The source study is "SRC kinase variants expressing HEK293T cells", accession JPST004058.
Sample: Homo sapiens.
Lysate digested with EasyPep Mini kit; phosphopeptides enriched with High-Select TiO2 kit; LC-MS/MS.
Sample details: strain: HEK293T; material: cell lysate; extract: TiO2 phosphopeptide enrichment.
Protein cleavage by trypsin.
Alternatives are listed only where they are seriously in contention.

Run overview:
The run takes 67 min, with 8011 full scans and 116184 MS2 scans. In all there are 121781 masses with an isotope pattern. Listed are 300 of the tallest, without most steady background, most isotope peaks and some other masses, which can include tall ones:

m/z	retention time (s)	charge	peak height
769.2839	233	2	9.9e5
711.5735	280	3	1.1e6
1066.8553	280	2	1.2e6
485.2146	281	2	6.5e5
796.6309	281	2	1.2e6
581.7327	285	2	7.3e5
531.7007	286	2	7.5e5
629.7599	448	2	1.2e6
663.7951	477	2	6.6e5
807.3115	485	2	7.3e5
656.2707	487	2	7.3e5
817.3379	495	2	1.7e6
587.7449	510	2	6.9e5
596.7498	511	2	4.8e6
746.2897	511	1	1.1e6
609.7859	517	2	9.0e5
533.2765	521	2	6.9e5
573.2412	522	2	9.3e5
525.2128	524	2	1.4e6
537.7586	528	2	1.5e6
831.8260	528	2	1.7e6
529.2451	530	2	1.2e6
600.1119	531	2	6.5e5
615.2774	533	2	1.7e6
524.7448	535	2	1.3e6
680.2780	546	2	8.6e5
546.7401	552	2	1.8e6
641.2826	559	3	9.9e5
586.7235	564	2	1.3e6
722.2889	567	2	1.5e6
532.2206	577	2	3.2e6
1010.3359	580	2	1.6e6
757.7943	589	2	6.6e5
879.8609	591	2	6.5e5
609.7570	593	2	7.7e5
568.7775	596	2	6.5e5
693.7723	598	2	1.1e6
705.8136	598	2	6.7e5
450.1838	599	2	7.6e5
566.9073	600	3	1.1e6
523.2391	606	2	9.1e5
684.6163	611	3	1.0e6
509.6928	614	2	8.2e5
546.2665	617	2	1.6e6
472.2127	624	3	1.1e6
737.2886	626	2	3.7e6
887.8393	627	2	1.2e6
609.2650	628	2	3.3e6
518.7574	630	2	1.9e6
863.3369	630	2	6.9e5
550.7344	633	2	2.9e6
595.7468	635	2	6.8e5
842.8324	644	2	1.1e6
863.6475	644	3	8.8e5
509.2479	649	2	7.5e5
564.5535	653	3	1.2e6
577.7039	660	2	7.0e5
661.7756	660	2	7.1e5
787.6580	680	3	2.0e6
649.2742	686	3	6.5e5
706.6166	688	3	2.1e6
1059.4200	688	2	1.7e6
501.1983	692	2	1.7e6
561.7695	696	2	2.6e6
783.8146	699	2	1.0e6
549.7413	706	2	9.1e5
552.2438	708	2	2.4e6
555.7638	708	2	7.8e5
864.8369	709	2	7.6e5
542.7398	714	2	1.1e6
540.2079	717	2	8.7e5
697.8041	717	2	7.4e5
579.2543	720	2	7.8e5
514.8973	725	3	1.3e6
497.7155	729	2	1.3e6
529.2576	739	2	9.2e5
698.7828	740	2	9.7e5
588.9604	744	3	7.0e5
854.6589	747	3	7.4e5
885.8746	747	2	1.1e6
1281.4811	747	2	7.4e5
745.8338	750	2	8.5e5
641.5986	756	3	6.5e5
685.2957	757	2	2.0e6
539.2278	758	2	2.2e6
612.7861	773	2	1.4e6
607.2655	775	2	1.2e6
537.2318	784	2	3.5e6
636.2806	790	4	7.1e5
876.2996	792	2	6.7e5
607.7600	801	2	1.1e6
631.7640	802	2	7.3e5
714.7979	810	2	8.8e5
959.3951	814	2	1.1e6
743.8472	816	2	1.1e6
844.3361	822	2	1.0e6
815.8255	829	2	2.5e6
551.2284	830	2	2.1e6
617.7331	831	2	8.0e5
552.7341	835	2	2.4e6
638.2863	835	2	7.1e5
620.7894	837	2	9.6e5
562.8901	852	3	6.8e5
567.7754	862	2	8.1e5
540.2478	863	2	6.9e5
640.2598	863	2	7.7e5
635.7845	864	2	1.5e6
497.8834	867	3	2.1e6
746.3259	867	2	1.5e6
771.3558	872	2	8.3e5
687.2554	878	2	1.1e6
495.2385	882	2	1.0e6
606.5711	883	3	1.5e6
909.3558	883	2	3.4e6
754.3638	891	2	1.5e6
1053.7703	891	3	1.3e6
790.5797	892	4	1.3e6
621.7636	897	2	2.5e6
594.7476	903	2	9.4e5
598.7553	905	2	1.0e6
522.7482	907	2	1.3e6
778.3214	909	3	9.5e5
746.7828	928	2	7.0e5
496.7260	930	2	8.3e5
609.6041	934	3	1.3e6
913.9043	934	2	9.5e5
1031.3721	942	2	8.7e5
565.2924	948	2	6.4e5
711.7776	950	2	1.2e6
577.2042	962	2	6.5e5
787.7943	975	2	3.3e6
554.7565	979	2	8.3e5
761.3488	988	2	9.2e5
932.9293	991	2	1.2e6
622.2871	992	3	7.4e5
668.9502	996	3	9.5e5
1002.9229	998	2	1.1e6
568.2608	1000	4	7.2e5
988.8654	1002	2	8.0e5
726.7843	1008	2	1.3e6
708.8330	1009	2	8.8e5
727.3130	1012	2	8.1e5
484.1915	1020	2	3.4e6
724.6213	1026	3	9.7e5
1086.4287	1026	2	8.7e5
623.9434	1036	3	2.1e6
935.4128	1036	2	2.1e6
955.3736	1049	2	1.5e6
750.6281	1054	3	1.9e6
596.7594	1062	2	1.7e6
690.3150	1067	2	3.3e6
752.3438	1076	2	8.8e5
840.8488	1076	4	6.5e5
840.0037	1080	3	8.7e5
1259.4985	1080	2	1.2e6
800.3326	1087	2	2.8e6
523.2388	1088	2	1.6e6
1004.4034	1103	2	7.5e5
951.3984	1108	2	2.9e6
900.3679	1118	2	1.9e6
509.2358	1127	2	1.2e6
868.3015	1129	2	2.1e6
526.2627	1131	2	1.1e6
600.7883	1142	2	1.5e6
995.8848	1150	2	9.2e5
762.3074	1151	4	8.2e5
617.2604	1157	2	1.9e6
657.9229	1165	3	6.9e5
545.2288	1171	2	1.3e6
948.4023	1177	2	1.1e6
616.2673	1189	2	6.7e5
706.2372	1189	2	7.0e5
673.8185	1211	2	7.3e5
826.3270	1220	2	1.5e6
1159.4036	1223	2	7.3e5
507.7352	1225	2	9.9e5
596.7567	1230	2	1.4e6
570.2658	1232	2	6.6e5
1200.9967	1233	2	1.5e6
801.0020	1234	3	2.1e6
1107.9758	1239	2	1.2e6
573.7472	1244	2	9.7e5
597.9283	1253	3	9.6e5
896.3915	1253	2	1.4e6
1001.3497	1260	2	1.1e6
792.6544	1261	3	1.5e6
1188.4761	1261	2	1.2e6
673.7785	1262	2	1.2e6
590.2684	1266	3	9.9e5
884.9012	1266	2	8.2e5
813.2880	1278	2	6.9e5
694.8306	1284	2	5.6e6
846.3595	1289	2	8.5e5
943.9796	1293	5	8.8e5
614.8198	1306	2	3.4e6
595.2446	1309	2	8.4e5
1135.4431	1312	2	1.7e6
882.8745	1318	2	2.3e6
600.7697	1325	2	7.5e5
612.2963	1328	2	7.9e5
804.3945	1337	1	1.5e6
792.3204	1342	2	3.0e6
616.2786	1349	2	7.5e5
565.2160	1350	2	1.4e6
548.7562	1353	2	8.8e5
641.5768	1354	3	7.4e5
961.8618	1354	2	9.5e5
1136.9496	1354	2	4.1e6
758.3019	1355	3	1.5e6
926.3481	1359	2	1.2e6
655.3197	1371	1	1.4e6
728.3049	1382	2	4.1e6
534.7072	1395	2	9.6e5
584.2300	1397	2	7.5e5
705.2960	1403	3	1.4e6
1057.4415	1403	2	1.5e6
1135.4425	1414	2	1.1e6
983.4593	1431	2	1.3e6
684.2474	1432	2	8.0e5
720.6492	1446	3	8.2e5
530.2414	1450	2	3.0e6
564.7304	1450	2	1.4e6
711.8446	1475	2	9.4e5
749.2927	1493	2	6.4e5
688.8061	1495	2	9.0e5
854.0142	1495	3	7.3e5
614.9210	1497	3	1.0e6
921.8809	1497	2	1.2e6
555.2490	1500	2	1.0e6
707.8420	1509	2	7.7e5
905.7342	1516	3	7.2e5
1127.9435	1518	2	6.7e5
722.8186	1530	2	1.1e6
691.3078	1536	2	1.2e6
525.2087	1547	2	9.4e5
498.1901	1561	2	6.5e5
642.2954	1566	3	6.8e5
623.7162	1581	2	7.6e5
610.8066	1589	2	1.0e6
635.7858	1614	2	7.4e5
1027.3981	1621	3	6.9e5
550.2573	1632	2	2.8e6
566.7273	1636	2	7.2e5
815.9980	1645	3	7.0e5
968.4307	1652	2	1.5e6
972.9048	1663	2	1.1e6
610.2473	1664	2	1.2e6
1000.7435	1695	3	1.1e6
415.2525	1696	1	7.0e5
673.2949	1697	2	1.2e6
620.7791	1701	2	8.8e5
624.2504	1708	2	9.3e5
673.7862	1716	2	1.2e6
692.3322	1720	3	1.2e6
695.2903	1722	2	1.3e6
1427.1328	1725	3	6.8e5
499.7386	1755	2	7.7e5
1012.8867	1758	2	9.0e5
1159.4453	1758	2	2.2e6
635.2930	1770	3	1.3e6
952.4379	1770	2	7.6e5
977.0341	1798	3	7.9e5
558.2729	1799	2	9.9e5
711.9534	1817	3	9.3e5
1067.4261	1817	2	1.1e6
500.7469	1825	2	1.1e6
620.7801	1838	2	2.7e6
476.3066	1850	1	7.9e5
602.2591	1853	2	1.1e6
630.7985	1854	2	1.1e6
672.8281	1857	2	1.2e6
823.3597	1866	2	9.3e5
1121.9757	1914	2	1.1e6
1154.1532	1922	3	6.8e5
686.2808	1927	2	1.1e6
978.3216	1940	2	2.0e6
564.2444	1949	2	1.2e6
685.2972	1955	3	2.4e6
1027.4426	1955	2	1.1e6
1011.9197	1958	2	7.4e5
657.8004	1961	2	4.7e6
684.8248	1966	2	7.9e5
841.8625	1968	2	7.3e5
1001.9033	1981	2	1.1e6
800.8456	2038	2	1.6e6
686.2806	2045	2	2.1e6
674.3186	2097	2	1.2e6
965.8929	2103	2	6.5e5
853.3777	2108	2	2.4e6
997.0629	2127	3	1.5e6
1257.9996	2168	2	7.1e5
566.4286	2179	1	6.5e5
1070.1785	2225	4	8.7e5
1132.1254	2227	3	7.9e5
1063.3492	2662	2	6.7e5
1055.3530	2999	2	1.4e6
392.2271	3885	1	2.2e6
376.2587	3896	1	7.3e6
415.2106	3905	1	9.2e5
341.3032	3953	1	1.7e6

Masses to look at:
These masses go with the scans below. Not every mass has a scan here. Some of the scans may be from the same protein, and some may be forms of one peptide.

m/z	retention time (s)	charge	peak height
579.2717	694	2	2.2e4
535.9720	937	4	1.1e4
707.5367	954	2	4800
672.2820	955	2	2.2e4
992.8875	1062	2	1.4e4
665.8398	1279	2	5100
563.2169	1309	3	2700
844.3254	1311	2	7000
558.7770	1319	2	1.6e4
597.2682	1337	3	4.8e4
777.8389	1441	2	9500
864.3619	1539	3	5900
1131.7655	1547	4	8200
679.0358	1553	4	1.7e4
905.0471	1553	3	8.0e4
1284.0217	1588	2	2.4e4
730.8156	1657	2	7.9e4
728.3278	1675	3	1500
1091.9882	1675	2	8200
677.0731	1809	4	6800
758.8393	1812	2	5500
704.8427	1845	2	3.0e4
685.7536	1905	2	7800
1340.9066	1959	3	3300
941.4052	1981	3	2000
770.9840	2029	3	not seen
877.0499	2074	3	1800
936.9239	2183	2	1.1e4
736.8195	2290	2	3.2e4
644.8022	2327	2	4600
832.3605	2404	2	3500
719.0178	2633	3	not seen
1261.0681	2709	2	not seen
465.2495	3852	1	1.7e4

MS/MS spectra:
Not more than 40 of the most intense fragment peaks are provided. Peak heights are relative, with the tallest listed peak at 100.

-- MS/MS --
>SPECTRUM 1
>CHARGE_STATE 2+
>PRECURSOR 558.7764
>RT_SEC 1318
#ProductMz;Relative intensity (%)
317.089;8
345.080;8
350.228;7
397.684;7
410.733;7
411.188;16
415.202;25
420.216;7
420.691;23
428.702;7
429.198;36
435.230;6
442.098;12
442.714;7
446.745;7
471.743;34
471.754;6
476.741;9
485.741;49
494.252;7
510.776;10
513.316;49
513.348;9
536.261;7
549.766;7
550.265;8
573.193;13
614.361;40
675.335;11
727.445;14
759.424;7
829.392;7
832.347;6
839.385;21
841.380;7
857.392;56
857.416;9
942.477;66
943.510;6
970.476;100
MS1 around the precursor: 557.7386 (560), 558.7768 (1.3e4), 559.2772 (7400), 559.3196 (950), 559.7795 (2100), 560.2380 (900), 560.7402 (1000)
Assignment: RKLDTY(+79.97)LQ
Probability: 0.99
Labelled peaks: 420.691 (b6-17^2+); 429.198 (b6^2+); 476.741 (b7-18^2+); 485.741 (b7^2+); 513.316 (b4); 549.766 (precursor-18^2+); 550.265 (precursor-17^2+); 573.193 (internal LDTY(+79.97)); 614.361 (b5); 829.392 (a6); 832.347 (y6); 839.385 (b6-18); 857.392 (b6); 942.477 (a7); 970.476 (b7)

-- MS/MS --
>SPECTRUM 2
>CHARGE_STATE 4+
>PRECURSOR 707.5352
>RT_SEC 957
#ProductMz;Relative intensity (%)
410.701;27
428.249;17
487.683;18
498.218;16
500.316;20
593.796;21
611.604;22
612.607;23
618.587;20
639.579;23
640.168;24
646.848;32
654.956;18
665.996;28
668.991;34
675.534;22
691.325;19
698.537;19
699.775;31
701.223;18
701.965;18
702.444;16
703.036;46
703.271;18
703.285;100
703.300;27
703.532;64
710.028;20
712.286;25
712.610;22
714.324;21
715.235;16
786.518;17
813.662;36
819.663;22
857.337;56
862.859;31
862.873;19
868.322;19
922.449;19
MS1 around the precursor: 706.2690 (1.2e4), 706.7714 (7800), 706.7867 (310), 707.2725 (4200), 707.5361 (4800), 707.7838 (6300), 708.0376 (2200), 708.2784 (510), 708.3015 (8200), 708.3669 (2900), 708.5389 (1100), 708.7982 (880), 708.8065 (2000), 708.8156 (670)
Assignment: EKDENLHEPPSSDDMKSDDES(+79.97)SQK
Probability: 0.25
Other possibilities: EKDENLHEPPSSDDMKSDDESS(+79.97)QK (confidence 0.25); EKDENLHEPPSSDDMKS(+79.97)DDESSQK (confidence 0.05)
Labelled peaks for the leading candidate: 498.218 (b8^2+); 703.036 (precursor-18^4+); 703.285 (precursor-17^4+); 703.532 (precursor-17^4+ isotope); 857.337 (y22^3+); 862.859 (b15^2+); 868.322 (y15^2+)

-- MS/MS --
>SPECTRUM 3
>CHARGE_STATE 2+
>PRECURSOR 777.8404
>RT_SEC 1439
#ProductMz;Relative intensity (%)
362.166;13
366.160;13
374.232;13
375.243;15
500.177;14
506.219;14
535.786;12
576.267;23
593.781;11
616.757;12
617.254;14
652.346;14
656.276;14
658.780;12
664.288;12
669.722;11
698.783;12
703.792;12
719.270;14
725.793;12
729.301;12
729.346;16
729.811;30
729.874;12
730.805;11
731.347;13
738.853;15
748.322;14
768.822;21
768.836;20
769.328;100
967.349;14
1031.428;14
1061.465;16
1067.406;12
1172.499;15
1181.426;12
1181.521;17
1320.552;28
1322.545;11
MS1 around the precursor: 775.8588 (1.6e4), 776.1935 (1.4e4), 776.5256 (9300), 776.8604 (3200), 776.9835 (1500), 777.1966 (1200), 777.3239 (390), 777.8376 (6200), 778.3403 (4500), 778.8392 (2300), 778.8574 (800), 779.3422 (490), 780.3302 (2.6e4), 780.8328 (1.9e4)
Assignment: PHMQTY(+79.97)EVDLNK
Probability: 0.99
Labelled peaks: 366.160 (b3); 729.301 (y11^2+); 768.836 (precursor-18^2+); 769.328 (precursor-17^2+); 967.349 (b7); 1061.465 (y8); 1172.499 (y9-17); 1181.426 (b9); 1320.552 (y10)

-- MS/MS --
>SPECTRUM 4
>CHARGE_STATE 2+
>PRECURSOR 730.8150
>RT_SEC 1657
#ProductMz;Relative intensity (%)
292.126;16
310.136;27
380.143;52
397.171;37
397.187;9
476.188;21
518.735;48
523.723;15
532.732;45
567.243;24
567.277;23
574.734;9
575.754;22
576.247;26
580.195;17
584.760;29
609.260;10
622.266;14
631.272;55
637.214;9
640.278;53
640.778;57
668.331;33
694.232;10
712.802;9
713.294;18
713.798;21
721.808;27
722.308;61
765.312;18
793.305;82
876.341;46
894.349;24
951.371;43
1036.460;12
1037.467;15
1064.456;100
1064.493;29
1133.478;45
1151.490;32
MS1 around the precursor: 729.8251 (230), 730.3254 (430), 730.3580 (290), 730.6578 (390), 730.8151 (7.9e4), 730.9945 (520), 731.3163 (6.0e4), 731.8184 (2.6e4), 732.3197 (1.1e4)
Assignment: AY(+79.97)QHGGVTGLSQY
Probability: 0.99
Labelled peaks: 292.126 (y2-18); 310.136 (y2); 380.143 (y3-17); 397.171 (y3); 476.188 (b9^2+); 523.723 (b10-18^2+); 532.732 (b10^2+); 567.243 (b11-18^2+); 567.277 (y5); 576.247 (b11^2+); 580.195 (b4); 631.272 (b12-18^2+); 637.214 (b5); 640.278 (b12^2+); 640.778 (b12^2+ isotope); 668.331 (y6); 694.232 (b6); 721.808 (precursor-18^2+); 722.308 (precursor-17^2+); 765.312 (a7); 793.305 (b7); 876.341 (b8-18); 894.349 (b8); 951.371 (b9); 1036.460 (a10); 1037.467 (a10 isotope); 1064.456 (b10); 1133.478 (b11-18); 1151.490 (b11)

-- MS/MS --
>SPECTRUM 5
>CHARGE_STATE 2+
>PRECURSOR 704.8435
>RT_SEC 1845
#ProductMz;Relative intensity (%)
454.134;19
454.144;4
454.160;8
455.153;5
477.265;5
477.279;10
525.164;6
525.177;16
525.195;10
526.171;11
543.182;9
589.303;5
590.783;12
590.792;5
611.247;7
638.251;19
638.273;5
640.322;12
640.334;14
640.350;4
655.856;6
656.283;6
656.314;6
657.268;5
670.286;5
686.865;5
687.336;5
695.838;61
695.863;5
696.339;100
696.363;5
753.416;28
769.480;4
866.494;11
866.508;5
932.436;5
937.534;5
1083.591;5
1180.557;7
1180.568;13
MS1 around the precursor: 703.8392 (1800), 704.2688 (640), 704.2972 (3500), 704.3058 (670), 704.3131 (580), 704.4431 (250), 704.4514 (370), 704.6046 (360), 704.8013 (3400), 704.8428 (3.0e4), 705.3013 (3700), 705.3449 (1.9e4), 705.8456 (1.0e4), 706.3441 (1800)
Assignment: EVY(+79.97)ALLYSDKK
Probability: 0.99
Labelled peaks: 454.134 (b3-18); 477.265 (y4); 525.177 (b4-18); 543.182 (b4); 590.783 (y9^2+); 638.251 (b5-18); 640.322 (y10^2+); 640.334 (y5); 655.856 (precursor-98^2+); 695.838 (precursor-18^2+); 696.339 (precursor-17^2+); 753.416 (y6); 866.494 (y7); 937.534 (y8); 1180.568 (y9)

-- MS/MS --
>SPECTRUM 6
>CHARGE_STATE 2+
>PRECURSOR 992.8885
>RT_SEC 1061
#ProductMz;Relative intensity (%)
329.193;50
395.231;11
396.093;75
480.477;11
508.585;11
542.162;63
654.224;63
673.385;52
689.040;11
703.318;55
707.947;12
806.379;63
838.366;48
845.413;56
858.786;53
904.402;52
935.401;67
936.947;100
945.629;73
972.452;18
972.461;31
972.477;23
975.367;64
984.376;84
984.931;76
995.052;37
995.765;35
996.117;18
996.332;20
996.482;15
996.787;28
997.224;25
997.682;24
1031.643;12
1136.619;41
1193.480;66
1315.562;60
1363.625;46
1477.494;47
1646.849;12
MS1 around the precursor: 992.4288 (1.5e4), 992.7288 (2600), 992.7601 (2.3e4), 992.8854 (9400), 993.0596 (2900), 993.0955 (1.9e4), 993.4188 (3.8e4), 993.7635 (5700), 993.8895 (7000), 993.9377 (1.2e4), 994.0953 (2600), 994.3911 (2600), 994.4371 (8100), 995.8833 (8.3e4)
Assignment: DC(+57.02)HEEVY(+79.97)AGSHQYPGR
Probability: 0.45
Other possibilities: DC(+57.02)HEEVYAGS(+79.97)HQYPGR (confidence 0.10)
Labelled peaks for the leading candidate: 329.193 (y3); 542.162 (b4); 972.461 (y9); 984.376 (precursor-17^2+)

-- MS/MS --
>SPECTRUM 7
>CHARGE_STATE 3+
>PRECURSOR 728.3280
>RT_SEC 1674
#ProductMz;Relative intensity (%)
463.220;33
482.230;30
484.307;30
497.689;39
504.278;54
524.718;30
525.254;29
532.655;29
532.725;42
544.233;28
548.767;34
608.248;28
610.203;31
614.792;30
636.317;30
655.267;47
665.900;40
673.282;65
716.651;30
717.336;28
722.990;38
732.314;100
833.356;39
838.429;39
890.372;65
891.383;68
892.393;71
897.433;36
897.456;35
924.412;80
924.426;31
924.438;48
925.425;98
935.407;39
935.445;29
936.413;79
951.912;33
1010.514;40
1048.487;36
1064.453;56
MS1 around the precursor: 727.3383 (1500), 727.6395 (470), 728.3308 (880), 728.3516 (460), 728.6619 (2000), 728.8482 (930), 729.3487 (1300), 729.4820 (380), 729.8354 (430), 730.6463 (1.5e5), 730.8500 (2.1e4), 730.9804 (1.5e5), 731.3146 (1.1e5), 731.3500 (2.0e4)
Assignment: YVTQGQEEIASSGTSY(+79.97)LNR
Probability: 0.90
Labelled peaks: 532.725 (y9^2+); 732.314 (y5); 833.356 (y6); 890.372 (y7); 891.383 (y7 isotope); 892.393 (y7 2nd isotope); 935.407 (b8); 951.912 (y17-18^2+); 1048.487 (b9); 1064.453 (y9)

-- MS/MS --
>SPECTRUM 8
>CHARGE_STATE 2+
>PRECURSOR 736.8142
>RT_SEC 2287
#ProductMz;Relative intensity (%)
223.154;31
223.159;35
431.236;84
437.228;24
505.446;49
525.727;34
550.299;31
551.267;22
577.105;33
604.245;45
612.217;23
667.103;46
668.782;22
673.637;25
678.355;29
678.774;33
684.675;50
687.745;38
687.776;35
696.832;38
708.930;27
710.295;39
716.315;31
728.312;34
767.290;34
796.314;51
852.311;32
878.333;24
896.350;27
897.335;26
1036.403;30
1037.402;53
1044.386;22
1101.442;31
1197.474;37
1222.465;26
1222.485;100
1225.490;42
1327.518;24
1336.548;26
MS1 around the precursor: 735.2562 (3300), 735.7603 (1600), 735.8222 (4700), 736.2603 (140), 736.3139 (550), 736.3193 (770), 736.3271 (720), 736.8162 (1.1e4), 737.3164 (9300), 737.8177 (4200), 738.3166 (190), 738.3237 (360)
Assignment: HLWDY(+79.97)TFGPEK
Probability: 0.99
Labelled peaks: 223.154 (a2); 437.228 (b3); 678.355 (y6); 728.312 (precursor-17^2+); 878.333 (b6-18); 896.350 (b6); 1036.403 (y8); 1197.474 (b9); 1222.485 (y9)

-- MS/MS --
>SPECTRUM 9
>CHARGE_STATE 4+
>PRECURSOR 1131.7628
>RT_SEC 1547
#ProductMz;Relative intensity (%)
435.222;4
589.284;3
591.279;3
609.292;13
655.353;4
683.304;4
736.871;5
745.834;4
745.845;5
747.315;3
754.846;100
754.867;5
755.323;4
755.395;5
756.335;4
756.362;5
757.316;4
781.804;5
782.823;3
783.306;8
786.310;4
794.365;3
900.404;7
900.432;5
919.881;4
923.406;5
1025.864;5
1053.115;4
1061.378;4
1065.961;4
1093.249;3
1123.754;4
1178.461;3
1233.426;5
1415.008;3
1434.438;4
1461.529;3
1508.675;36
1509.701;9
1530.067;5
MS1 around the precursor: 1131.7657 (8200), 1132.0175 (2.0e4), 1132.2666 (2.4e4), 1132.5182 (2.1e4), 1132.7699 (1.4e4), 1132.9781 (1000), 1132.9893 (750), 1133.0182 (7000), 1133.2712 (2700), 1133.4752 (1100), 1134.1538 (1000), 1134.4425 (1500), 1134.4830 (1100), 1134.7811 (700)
Assignment: unknown

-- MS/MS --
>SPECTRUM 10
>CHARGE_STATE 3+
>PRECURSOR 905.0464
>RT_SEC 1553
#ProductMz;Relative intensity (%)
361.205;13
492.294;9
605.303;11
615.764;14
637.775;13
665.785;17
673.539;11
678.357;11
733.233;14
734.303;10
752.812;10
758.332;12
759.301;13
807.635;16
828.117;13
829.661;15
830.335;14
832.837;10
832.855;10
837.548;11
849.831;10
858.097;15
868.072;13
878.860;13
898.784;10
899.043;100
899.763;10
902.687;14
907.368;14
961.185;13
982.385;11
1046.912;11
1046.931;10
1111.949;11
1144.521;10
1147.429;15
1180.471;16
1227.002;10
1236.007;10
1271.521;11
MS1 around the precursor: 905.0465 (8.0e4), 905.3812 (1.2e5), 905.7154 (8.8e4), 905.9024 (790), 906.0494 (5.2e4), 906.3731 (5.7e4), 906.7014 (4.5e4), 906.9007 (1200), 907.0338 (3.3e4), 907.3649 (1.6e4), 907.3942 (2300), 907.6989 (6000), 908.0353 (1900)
Assignment: QVQHEESTEGEADHSGY(+79.97)AGELGFR
Probability: 0.50
Other possibilities: QVQHEESTEGEADHS(+79.97)GYAGELGFR (confidence 0.10)
Labelled peaks for the leading candidate: 492.294 (y4); 678.357 (y6); 734.303 (b6-17); 832.837 (b15^2+); 878.860 (y16-18^2+); 899.043 (precursor-18^3+); 1046.912 (b19^2+)

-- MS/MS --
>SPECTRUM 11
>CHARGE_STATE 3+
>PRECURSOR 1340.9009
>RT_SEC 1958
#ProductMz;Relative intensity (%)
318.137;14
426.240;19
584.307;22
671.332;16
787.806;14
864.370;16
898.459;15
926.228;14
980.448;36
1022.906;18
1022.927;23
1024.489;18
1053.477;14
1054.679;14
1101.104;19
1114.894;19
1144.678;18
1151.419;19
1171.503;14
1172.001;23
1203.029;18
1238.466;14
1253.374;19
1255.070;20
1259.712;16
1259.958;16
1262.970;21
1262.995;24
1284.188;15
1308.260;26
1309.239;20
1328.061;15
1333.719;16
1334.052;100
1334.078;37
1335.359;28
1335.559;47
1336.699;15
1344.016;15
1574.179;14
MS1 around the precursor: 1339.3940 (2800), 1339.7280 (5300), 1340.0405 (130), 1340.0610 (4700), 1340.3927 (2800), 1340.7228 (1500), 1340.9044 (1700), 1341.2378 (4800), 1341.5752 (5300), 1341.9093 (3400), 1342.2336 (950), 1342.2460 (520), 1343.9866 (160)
Assignment: VQGEAVSNIQENTQT(+79.97)PTVQEESEEEEVDET(+79.97)GVEVK
Probability: 0.40
Other possibilities: VQGEAVSNIQENT(+79.97)QTPTVQEESEEEEVDET(+79.97)GVEVK (confidence 0.10)
Labelled peaks for the leading candidate: 584.307 (b6); 671.332 (b7); 898.459 (b9); 1022.906 (y17^2+); 1171.503 (y20^2+); 1172.001 (y20^2+ isotope); 1308.260 (precursor-98^3+)

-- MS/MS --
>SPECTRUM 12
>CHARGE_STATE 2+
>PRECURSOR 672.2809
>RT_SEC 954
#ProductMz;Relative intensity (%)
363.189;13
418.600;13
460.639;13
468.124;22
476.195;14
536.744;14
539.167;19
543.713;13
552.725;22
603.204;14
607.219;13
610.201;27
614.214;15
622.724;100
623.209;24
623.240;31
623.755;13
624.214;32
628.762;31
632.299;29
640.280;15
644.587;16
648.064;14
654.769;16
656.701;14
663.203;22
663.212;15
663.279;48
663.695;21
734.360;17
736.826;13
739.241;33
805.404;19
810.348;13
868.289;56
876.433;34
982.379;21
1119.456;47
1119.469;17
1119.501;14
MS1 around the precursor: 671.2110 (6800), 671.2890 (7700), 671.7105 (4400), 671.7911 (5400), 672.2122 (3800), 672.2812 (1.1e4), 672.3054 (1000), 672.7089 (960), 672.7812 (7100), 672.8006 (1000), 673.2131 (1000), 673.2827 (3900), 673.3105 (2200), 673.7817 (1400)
Assignment: SHY(+79.97)AAEEISEK
Probability: 0.99
Labelled peaks: 363.189 (y3); 468.124 (b3); 539.167 (b4); 610.201 (b5); 628.762 (y10^2+); 663.279 (precursor-18^2+); 734.360 (y6); 739.241 (b6); 805.404 (y7); 868.289 (b7); 876.433 (y8); 1119.456 (y9)

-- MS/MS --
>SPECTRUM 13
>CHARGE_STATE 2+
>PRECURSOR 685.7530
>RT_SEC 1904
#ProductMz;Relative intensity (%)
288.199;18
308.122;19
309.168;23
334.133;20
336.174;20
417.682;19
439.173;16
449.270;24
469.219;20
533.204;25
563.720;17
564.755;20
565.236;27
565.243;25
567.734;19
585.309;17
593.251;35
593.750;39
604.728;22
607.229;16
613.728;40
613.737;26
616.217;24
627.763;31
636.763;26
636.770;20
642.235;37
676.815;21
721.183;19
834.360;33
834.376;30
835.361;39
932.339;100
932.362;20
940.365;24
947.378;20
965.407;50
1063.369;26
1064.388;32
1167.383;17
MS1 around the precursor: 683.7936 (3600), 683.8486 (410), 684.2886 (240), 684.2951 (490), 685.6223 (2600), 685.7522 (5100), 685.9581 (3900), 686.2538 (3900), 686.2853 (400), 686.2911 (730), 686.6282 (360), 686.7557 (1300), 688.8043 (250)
Assignment: SGYMSDS(+79.97)DLMGK
Probability: 0.50
Other possibilities: SGYMS(+79.97)DSDLMGK (confidence 0.35)
Labelled peaks for the leading candidate: 308.122 (b3); 417.682 (y8-98^2+); 439.173 (b4); 593.251 (y11-98^2+); 593.750 (y11-98^2+ isotope); 604.728 (y10-18^2+); 613.728 (y10^2+); 636.763 (precursor-98^2+); 642.235 (y11^2+); 834.360 (y8-98); 932.339 (y8); 965.407 (y9-98); 1063.369 (y9); 1167.383 (b10)

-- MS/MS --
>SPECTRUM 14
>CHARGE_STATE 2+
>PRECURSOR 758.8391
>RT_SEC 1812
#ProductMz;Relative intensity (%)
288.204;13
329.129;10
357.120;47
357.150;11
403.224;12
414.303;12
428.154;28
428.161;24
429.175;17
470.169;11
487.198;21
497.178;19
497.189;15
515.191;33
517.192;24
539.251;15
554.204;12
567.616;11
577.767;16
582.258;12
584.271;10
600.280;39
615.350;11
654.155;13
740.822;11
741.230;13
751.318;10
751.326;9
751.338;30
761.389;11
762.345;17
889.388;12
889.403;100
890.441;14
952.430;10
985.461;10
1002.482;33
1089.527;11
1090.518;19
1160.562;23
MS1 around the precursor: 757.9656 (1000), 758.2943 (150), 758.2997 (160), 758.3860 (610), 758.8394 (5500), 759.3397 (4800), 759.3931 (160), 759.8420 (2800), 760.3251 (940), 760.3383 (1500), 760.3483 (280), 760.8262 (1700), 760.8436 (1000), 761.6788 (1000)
Assignment: LY(+79.97)ASLGANDEDIR
Probability: 0.99
Labelled peaks: 288.204 (y2); 329.129 (a2); 357.120 (b2); 403.224 (y3); 428.161 (b3); 487.198 (a4); 497.178 (b4-18); 515.191 (b4); 889.403 (y8); 985.461 (y9-17); 1002.482 (y9); 1089.527 (y10); 1160.562 (y11)

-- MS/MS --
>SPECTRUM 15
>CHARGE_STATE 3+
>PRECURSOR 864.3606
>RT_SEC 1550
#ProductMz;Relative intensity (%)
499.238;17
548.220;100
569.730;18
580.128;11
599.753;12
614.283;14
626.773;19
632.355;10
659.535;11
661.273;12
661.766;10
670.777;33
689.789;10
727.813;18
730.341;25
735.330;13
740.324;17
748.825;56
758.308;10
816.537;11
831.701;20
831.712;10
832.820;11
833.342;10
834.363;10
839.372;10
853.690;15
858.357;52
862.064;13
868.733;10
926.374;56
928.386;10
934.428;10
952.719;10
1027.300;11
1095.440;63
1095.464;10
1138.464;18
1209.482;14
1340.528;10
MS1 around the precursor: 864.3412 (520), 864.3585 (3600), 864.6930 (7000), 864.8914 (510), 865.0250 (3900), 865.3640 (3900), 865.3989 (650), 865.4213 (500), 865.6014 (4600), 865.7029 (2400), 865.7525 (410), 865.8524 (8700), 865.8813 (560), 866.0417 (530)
Assignment: SRSLS(+79.97)NSNPDISGTPTS(+79.97)PDDEVR
Probability: 0.15
Other possibilities: SRS(+79.97)LSNSNPDISGTPTS(+79.97)PDDEVR (confidence 0.15); S(+79.97)RSLSNSNPDISGTPTS(+79.97)PDDEVR (confidence 0.15); SRSLSNS(+79.97)NPDISGTPTS(+79.97)PDDEVR (confidence 0.10)
Labelled peaks for the leading candidate: 499.238 (y9-98^2+); 548.220 (y9^2+); 569.730 (b10^2+); 661.273 (b12-17^2+); 661.766 (y12-18^2+); 670.777 (y12^2+); 689.789 (b13-17^2+); 730.341 (y6); 740.324 (b14-17^2+); 748.825 (b14^2+); 831.701 (precursor-98^3+); 833.342 (y15^2+); 839.372 (b16-17^2+); 858.357 (precursor-18^3+); 926.374 (b8); 1095.440 (y9); 1138.464 (b10); 1340.528 (y12)

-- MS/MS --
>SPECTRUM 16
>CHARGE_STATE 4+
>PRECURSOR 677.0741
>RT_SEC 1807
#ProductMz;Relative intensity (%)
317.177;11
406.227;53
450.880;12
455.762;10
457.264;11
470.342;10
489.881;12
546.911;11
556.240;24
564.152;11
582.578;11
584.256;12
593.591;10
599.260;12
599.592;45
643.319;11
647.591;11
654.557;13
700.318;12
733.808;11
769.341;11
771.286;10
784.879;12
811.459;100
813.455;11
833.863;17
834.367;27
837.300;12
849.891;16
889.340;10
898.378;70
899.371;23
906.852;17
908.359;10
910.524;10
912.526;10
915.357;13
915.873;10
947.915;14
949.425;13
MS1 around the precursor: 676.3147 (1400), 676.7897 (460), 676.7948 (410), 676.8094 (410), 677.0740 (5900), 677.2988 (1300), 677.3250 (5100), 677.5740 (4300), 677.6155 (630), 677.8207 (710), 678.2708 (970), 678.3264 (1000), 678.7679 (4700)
Assignment: RKVS(+79.97)GDSSHTETTAEEVPEDPLLK
Probability: 0.20
Other possibilities: RKVSGDSS(+79.97)HTETTAEEVPEDPLLK (confidence 0.20); RKVSGDS(+79.97)SHTETTAEEVPEDPLLK (confidence 0.20); RKVSGDSSHTETT(+79.97)AEEVPEDPLLK (confidence 0.10)
Labelled peaks for the leading candidate: 406.227 (y7^2+); 455.762 (y8^2+); 470.342 (y4); 556.240 (b15^3+); 599.260 (b16^3+); 733.808 (b13^2+); 769.341 (b14^2+); 784.879 (b15-98^2+); 811.459 (y7); 833.863 (b15^2+); 834.367 (b15^2+ isotope); 898.378 (b16^2+); 910.524 (y8); 947.915 (b17^2+)

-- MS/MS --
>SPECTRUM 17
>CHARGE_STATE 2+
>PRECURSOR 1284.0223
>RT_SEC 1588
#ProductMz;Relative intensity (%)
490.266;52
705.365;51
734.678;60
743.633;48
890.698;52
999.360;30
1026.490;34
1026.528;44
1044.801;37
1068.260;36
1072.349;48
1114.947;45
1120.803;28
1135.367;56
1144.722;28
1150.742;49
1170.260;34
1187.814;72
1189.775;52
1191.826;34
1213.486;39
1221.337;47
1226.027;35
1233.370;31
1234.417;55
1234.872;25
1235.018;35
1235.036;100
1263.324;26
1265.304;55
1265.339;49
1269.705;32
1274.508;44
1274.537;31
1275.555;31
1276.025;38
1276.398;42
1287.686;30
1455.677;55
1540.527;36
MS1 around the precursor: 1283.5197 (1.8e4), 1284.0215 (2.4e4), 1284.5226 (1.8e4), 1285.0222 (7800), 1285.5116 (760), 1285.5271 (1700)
Assignment: no confident match

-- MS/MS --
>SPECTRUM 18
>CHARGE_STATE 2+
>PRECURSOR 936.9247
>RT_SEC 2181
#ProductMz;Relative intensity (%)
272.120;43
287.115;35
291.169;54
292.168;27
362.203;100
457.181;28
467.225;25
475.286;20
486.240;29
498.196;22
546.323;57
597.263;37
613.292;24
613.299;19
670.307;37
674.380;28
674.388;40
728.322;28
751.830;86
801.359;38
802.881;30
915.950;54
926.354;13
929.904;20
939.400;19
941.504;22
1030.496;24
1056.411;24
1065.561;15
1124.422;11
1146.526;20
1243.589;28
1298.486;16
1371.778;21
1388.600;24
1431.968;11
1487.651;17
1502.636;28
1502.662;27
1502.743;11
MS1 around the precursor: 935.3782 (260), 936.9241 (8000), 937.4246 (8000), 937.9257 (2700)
Assignment: GDVVNQDDLY(+79.97)QALASGK
Probability: 0.99
Labelled peaks: 272.120 (b3); 291.169 (y3); 362.203 (y4); 467.225 (b5-18); 475.286 (y5); 546.323 (y6); 613.292 (b6); 674.380 (y7); 728.322 (b7); 751.830 (y13^2+); 801.359 (y14^2+); 939.400 (b9-17); 1030.496 (y9); 1388.600 (y12); 1502.662 (y13)

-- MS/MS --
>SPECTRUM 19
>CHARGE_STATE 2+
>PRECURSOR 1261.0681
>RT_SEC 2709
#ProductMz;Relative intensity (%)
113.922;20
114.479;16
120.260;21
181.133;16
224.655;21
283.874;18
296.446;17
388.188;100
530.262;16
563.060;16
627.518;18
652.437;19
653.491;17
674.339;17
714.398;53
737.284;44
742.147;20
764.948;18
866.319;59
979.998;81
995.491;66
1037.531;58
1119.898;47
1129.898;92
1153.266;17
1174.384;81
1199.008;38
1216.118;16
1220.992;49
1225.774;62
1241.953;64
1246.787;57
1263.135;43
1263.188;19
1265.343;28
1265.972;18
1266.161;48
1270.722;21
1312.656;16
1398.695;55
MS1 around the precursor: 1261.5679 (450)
Assignment: VWAHY(+79.97)EEQPVEEVMPVLEEK
Probability: 0.60
Labelled peaks: 714.398 (y6); 737.284 (b5); 866.319 (b6); 1398.695 (y12)

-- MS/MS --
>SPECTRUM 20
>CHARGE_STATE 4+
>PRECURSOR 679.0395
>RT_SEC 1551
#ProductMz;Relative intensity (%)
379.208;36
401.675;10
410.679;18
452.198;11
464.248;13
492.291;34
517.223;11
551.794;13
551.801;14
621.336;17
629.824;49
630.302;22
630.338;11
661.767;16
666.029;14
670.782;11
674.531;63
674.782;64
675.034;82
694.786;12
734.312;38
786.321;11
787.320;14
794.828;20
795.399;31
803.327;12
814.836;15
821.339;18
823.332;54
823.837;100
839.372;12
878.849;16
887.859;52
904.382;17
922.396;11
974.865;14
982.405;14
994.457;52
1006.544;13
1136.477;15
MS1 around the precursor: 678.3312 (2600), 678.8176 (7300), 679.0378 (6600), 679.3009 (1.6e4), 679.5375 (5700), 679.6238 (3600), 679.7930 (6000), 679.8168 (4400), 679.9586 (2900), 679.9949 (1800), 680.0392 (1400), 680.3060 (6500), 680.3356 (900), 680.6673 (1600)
Assignment: QVQHEESTEGEADHSGY(+79.97)AGELGFR
Probability: 0.90
Labelled peaks: 379.208 (y3); 410.679 (b7-18^2+); 492.291 (y4); 621.336 (y5); 674.531 (precursor-18^4+); 674.782 (precursor-17^4+); 675.034 (precursor-17^4+ isotope); 694.786 (y12^2+); 734.312 (b6-17); 786.321 (y14-17^2+); 794.828 (y14^2+); 821.339 (b7-17); 823.332 (y15^2+); 823.837 (b15-18^2+); 878.849 (y16-18^2+); 887.859 (y16^2+); 922.396 (b8-17); 1136.477 (y10)

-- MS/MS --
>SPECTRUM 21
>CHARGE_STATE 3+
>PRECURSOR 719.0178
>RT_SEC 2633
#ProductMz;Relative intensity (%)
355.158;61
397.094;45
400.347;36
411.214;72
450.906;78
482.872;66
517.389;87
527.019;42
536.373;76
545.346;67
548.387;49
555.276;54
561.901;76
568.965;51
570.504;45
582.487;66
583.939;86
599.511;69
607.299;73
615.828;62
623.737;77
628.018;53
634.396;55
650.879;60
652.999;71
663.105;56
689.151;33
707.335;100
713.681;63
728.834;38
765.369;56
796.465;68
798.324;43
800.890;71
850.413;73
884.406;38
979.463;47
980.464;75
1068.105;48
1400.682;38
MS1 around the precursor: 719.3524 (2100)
Assignment: TPEQVAEEEY(+79.97)LLQELRK
Probability: 0.90
Labelled peaks: 545.346 (y4); 555.276 (b5); 765.369 (y11^2+); 800.890 (y12^2+); 850.413 (y13^2+); 884.406 (b8); 1400.682 (y10)

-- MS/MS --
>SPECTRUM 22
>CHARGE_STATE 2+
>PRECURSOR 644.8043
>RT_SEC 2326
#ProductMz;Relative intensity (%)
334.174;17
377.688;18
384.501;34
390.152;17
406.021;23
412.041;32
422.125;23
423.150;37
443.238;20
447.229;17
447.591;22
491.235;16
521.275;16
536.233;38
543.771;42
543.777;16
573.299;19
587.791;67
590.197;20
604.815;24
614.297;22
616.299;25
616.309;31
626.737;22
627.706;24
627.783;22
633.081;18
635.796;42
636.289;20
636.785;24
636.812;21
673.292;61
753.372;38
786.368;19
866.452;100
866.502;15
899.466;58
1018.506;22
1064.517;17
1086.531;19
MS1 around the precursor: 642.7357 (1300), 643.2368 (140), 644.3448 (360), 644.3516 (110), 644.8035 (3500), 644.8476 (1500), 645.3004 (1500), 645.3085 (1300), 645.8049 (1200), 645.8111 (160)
Assignment: DSGYLHLLY(+79.97)K
Probability: 0.99
Labelled peaks: 334.174 (internal GYL); 423.150 (b4); 536.233 (b5); 543.771 (y8^2+); 616.309 (y4); 635.796 (precursor-18^2+); 636.289 (precursor-17^2+); 636.785 (precursor-17^2+ isotope); 673.292 (b6); 753.372 (y5); 786.368 (b7); 866.452 (y6); 899.466 (b8); 1086.531 (y8)

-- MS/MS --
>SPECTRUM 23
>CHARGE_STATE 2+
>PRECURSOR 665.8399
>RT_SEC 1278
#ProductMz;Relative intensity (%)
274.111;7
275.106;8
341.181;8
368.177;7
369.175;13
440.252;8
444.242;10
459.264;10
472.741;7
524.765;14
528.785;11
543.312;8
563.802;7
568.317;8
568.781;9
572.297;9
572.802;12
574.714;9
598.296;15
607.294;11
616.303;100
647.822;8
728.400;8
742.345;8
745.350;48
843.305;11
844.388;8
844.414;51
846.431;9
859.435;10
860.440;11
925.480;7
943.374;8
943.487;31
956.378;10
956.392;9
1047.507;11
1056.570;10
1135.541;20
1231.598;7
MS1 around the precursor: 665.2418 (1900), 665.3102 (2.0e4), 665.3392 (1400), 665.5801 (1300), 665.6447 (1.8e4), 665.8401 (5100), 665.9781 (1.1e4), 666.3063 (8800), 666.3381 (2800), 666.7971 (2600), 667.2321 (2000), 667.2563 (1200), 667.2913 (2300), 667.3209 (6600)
Assignment: DASLVVTTSGDHK at M+1
Probability: 0.90
Labelled peaks: 369.175 (b4-18); 528.785 (y10^2+); 572.297 (y11^2+); 572.802 (y11^2+ isotope); 745.350 (y7); 844.414 (y8); 925.480 (y9-18); 943.487 (y9); 1056.570 (y10)

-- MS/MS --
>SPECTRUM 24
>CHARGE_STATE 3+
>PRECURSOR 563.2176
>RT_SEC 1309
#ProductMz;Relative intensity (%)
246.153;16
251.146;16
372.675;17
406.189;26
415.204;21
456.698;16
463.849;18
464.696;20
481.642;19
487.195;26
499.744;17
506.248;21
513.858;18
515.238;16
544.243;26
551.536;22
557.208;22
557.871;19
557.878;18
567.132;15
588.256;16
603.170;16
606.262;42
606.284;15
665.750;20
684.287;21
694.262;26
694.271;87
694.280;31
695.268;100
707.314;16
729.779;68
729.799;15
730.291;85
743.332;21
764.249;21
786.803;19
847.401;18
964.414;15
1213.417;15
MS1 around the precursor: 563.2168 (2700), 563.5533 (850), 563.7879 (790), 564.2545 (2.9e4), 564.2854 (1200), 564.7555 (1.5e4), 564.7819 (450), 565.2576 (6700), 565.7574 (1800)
Assignment: DNAGY(+79.97)C(+57.02)ALHEAC(+57.02)AR
Probability: 0.99
Labelled peaks: 246.153 (y2); 406.189 (y3); 544.243 (y9^2+); 557.208 (precursor-18^3+); 588.256 (y5-18); 606.262 (y5); 665.750 (y10^2+); 694.271 (y11^2+); 729.779 (y12^2+); 743.332 (y6); 786.803 (y13^2+)

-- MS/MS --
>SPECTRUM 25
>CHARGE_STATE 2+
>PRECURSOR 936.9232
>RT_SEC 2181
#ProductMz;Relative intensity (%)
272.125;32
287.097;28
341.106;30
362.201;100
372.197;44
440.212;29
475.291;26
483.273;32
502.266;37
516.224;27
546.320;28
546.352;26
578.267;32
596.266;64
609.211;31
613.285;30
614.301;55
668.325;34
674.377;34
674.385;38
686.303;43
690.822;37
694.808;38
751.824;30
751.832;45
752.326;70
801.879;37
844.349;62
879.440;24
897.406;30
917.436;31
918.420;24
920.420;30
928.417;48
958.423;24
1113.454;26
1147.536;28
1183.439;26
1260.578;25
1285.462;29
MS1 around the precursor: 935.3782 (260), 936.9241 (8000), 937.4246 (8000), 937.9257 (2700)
Same precursor as scan 18 and at about the same time. The peaks in common include that scan's b3, b6, y4, y5, y6, y7 and y13^2+.
Assignment: GDVVNQDDLY(+79.97)QALASGK
Probability: 0.99
Labelled peaks: 272.125 (b3); 362.201 (y4); 475.291 (y5); 546.320 (y6); 596.266 (b6-17); 613.285 (b6); 674.385 (y7); 686.303 (y12-17^2+); 694.808 (y12^2+); 751.832 (y13^2+); 928.417 (precursor-17^2+)

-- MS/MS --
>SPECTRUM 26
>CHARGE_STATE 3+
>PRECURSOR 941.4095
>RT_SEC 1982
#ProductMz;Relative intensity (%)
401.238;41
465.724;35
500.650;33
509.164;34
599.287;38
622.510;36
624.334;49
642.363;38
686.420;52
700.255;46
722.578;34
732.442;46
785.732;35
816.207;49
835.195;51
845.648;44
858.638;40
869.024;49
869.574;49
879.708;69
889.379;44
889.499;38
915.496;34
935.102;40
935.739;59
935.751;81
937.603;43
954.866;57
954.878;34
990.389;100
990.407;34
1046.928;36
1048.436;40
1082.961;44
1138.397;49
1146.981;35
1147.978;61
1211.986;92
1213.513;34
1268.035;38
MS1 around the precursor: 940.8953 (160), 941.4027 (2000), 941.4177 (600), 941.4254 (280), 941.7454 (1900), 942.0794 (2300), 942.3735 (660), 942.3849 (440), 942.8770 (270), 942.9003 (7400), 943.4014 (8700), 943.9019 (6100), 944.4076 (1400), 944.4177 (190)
Assignment: SVTLEEAIAEQNESERC(+57.02)EY(+79.97)SVGNK
Probability: 0.85
Labelled peaks: 401.238 (b4); 935.739 (precursor-17^3+); 954.878 (y15^2+); 990.389 (y16^2+); 1046.928 (y17^2+); 1146.981 (y19^2+); 1268.035 (y21^2+)

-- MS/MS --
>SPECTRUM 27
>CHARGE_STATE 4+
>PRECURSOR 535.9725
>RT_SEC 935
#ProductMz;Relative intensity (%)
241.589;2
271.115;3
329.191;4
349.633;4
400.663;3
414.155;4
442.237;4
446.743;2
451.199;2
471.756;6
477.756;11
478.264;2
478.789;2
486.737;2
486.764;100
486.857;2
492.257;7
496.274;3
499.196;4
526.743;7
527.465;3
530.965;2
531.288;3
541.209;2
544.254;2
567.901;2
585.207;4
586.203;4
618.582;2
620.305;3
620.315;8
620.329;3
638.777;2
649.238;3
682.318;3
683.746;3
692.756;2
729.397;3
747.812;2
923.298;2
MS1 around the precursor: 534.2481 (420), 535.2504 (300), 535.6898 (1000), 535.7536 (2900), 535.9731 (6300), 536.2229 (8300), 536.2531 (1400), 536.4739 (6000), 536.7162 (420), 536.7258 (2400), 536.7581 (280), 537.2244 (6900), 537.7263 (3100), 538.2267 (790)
Assignment: RDC(+57.02)HEEVY(+79.97)AGSHQYPGR
Probability: 0.99
Labelled peaks: 329.191 (y3); 349.633 (b5^2+); 414.155 (b6^2+); 486.737 (y9^2+); 492.257 (y4); 585.207 (b8^2+); 620.315 (y5); 649.238 (b10^2+); 683.746 (b11-18^2+); 692.756 (b11^2+)

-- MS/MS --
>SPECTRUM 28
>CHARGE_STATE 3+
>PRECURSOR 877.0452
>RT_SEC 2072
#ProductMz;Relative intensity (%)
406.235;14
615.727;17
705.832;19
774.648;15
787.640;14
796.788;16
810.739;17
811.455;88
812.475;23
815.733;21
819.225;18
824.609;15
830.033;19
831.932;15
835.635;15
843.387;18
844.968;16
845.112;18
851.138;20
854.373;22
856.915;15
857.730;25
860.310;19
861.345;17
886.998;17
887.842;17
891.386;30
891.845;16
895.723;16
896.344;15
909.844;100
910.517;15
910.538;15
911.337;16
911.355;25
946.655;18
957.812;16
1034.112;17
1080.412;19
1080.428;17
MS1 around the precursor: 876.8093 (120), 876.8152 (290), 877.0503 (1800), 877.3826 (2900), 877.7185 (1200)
Assignment: KVSGDSS(+79.97)HTETT(+79.97)AEEVPEDPLLK
Probability: 0.05
Other possibilities: KVS(+79.97)GDSS(+79.97)HTETTAEEVPEDPLLK (confidence 0.05); KVSGDS(+79.97)SHTETT(+79.97)AEEVPEDPLLK (confidence 0.05); KVS(+79.97)GDSSHTETT(+79.97)AEEVPEDPLLK (confidence 0.05)
Labelled peaks for the leading candidate: 406.235 (y7^2+); 811.455 (y7); 860.310 (b15^2+); 909.844 (b16^2+); 910.517 (y8); 1080.412 (b19^2+)

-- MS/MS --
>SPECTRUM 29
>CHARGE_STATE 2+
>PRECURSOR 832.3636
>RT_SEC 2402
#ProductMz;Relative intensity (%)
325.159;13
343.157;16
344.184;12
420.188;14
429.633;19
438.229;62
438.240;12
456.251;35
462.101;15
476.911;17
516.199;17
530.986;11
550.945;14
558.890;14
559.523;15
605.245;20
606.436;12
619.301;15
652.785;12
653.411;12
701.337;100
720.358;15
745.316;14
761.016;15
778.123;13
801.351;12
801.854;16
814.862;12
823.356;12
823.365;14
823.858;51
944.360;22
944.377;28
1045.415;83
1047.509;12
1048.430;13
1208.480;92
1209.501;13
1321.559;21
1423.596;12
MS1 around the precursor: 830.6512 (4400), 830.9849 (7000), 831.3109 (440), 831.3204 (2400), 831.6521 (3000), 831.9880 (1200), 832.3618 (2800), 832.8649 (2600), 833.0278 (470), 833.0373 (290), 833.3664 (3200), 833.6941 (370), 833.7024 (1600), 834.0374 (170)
Assignment: (+42.01)-AAGTLYTY(+79.97)PENWR
Probability: 0.90
Labelled peaks: 343.157 (b4); 438.240 (b5-18); 456.251 (b5); 619.301 (b6); 701.337 (y5); 720.358 (b7); 823.356 (precursor-18^2+); 823.858 (precursor-17^2+); 944.360 (y6); 1045.415 (y7); 1208.480 (y8); 1321.559 (y9)

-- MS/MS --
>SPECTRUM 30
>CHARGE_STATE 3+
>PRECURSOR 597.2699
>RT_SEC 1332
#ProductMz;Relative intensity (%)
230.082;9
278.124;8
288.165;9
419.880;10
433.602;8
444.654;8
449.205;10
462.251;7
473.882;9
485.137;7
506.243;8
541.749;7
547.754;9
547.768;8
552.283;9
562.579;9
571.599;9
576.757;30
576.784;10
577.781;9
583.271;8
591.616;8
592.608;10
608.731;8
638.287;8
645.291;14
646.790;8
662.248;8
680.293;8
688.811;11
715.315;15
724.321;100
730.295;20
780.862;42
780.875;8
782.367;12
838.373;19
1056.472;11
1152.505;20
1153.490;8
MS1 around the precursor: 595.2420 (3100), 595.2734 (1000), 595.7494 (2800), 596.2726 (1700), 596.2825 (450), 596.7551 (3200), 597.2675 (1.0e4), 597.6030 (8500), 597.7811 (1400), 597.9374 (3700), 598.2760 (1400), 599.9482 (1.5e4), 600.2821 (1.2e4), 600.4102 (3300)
Assignment: NDIASHPPVEGSY(+79.97)APR
Probability: 0.90
Labelled peaks: 576.757 (y10^2+); 638.287 (b6); 645.291 (y11^2+); 680.293 (y12-17^2+); 715.315 (y13-18^2+); 724.321 (y13^2+); 730.295 (y6); 780.862 (y14^2+); 838.373 (y15^2+); 1152.505 (y10)

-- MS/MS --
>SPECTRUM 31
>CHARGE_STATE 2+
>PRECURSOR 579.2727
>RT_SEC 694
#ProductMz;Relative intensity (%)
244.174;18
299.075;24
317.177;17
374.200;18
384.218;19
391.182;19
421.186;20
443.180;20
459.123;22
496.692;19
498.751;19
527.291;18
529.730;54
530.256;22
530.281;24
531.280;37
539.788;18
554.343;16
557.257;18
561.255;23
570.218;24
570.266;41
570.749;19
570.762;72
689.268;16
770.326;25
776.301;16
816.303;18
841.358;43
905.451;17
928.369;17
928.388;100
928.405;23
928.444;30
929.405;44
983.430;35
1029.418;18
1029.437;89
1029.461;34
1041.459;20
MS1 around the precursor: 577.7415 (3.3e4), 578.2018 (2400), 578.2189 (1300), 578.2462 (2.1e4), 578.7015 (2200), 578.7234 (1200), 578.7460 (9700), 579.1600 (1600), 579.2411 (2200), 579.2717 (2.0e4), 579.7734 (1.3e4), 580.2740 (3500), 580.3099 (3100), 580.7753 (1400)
Assignment: KTSAY(+79.97)GPPTR
Probability: 0.99
Labelled peaks: 317.177 (b3); 421.186 (y7^2+); 459.123 (internal SAY(+79.97)G); 527.291 (y5); 530.281 (precursor-98^2+); 570.266 (precursor-18^2+); 570.762 (precursor-17^2+); 770.326 (y6); 841.358 (y7); 928.388 (y8); 983.430 (b9); 1029.437 (y9)

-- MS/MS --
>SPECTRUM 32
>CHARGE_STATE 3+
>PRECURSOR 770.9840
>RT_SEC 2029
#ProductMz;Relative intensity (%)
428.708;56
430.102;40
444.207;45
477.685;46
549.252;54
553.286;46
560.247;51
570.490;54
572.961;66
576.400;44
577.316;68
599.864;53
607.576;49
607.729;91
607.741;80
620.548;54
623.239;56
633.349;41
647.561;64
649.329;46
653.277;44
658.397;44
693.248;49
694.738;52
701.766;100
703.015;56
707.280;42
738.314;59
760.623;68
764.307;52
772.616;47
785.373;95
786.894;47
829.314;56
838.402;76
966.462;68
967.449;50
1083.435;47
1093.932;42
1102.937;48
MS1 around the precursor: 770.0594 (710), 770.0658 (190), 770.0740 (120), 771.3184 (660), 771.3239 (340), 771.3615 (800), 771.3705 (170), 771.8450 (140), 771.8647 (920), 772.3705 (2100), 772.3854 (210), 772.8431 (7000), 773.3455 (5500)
Assignment: RWEQGQADY(+79.97)MGADSFDNIK
Probability: 0.60
Labelled peaks: 428.708 (b7^2+); 430.102 (internal ADY(+79.97)); 549.252 (y10^2+); 607.741 (b9^2+); 693.248 (b11-17^2+); 701.766 (b11^2+); 785.373 (b6); 829.314 (b14-18^2+); 838.402 (y7); 966.462 (y9)

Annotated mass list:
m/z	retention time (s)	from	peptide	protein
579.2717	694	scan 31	KTSAY(+79.97)GPPTR	WBP11
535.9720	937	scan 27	RDC(+57.02)HEEVY(+79.97)AGSHQYPGR	ACBD3
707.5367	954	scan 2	EKDENLHEPPSSDDMKSDDES(+79.97)SQK (only a guess)	TCF12, if the peptide is right
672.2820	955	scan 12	SHY(+79.97)AAEEISEK	SPTBN2
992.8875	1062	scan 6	DC(+57.02)HEEVY(+79.97)AGSHQYPGR (only a guess)	ACBD3, if the peptide is right
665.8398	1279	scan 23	DASLVVTTSGDHK at M+1	AAMP
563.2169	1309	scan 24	DNAGY(+79.97)C(+57.02)ALHEAC(+57.02)AR	BCOR
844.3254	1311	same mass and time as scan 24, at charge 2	DNAGY(+79.97)C(+57.02)ALHEAC(+57.02)AR	BCOR
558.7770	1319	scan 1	RKLDTY(+79.97)LQ	GYG1
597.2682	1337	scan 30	NDIASHPPVEGSY(+79.97)APR	SND1
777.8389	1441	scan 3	PHMQTY(+79.97)EVDLNK	SDHB
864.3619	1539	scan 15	SRSLS(+79.97)NSNPDISGTPTS(+79.97)PDDEVR (only a guess)	DOCK7, if the peptide is right
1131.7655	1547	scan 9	unassigned	-
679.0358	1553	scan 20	QVQHEESTEGEADHSGY(+79.97)AGELGFR	UFD1
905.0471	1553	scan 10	QVQHEESTEGEADHSGY(+79.97)AGELGFR (only a guess)	UFD1, if the peptide is right
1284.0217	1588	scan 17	unassigned	-
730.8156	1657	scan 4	AY(+79.97)QHGGVTGLSQY	UPF1
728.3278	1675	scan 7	YVTQGQEEIASSGTSY(+79.97)LNR	UPF1
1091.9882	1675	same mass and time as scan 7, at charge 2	YVTQGQEEIASSGTSY(+79.97)LNR	UPF1
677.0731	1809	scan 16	RKVS(+79.97)GDSSHTETTAEEVPEDPLLK (only a guess)	BCOR, if the peptide is right
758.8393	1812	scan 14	LY(+79.97)ASLGANDEDIR	ARMC8
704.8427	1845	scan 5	EVY(+79.97)ALLYSDKK	DMAP1
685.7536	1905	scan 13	SGYMSDS(+79.97)DLMGK (site uncertain)	NAV1
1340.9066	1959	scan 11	VQGEAVSNIQENTQT(+79.97)PTVQEESEEEEVDET(+79.97)GVEVK (only a guess)	NACA, if the peptide is right
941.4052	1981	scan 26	SVTLEEAIAEQNESERC(+57.02)EY(+79.97)SVGNK	BCOR
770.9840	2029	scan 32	RWEQGQADY(+79.97)MGADSFDNIK (uncertain)	GYG1, if the peptide is right
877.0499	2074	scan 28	KVSGDSS(+79.97)HTETT(+79.97)AEEVPEDPLLK (only a guess)	BCOR, if the peptide is right
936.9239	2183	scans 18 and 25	GDVVNQDDLY(+79.97)QALASGK	GRHPR
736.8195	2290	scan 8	HLWDY(+79.97)TFGPEK	ACTR2
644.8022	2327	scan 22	DSGYLHLLY(+79.97)K	NUP214
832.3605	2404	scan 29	(+42.01)-AAGTLYTY(+79.97)PENWR	EEF1G
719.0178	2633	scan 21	TPEQVAEEEY(+79.97)LLQELRK	DMAP1
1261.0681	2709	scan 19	VWAHY(+79.97)EEQPVEEVMPVLEEK (uncertain)	SND1, if the peptide is right
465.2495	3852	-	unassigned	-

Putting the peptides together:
- Scans 4 and 7: 2 peptides of Regulator of nonsense transcripts 1 (UPF1, Q92900). These scans cover residues 760-778 and 1117-1129 of its 1129 residues.
- Scans 5 and 21: 2 peptides of DNA methyltransferase 1-associated protein 1 (DMAP1, Q9NPF5). These scans cover residues 56-66 and 237-253 of its 467 residues.
- Scans 24 and 26: 2 peptides of BCL-6 corepressor (BCOR, Q6W2J9). These scans cover residues 1064-1087 and 1494-1507 of its 1755 residues. Scans 16 and 28 may belong here too.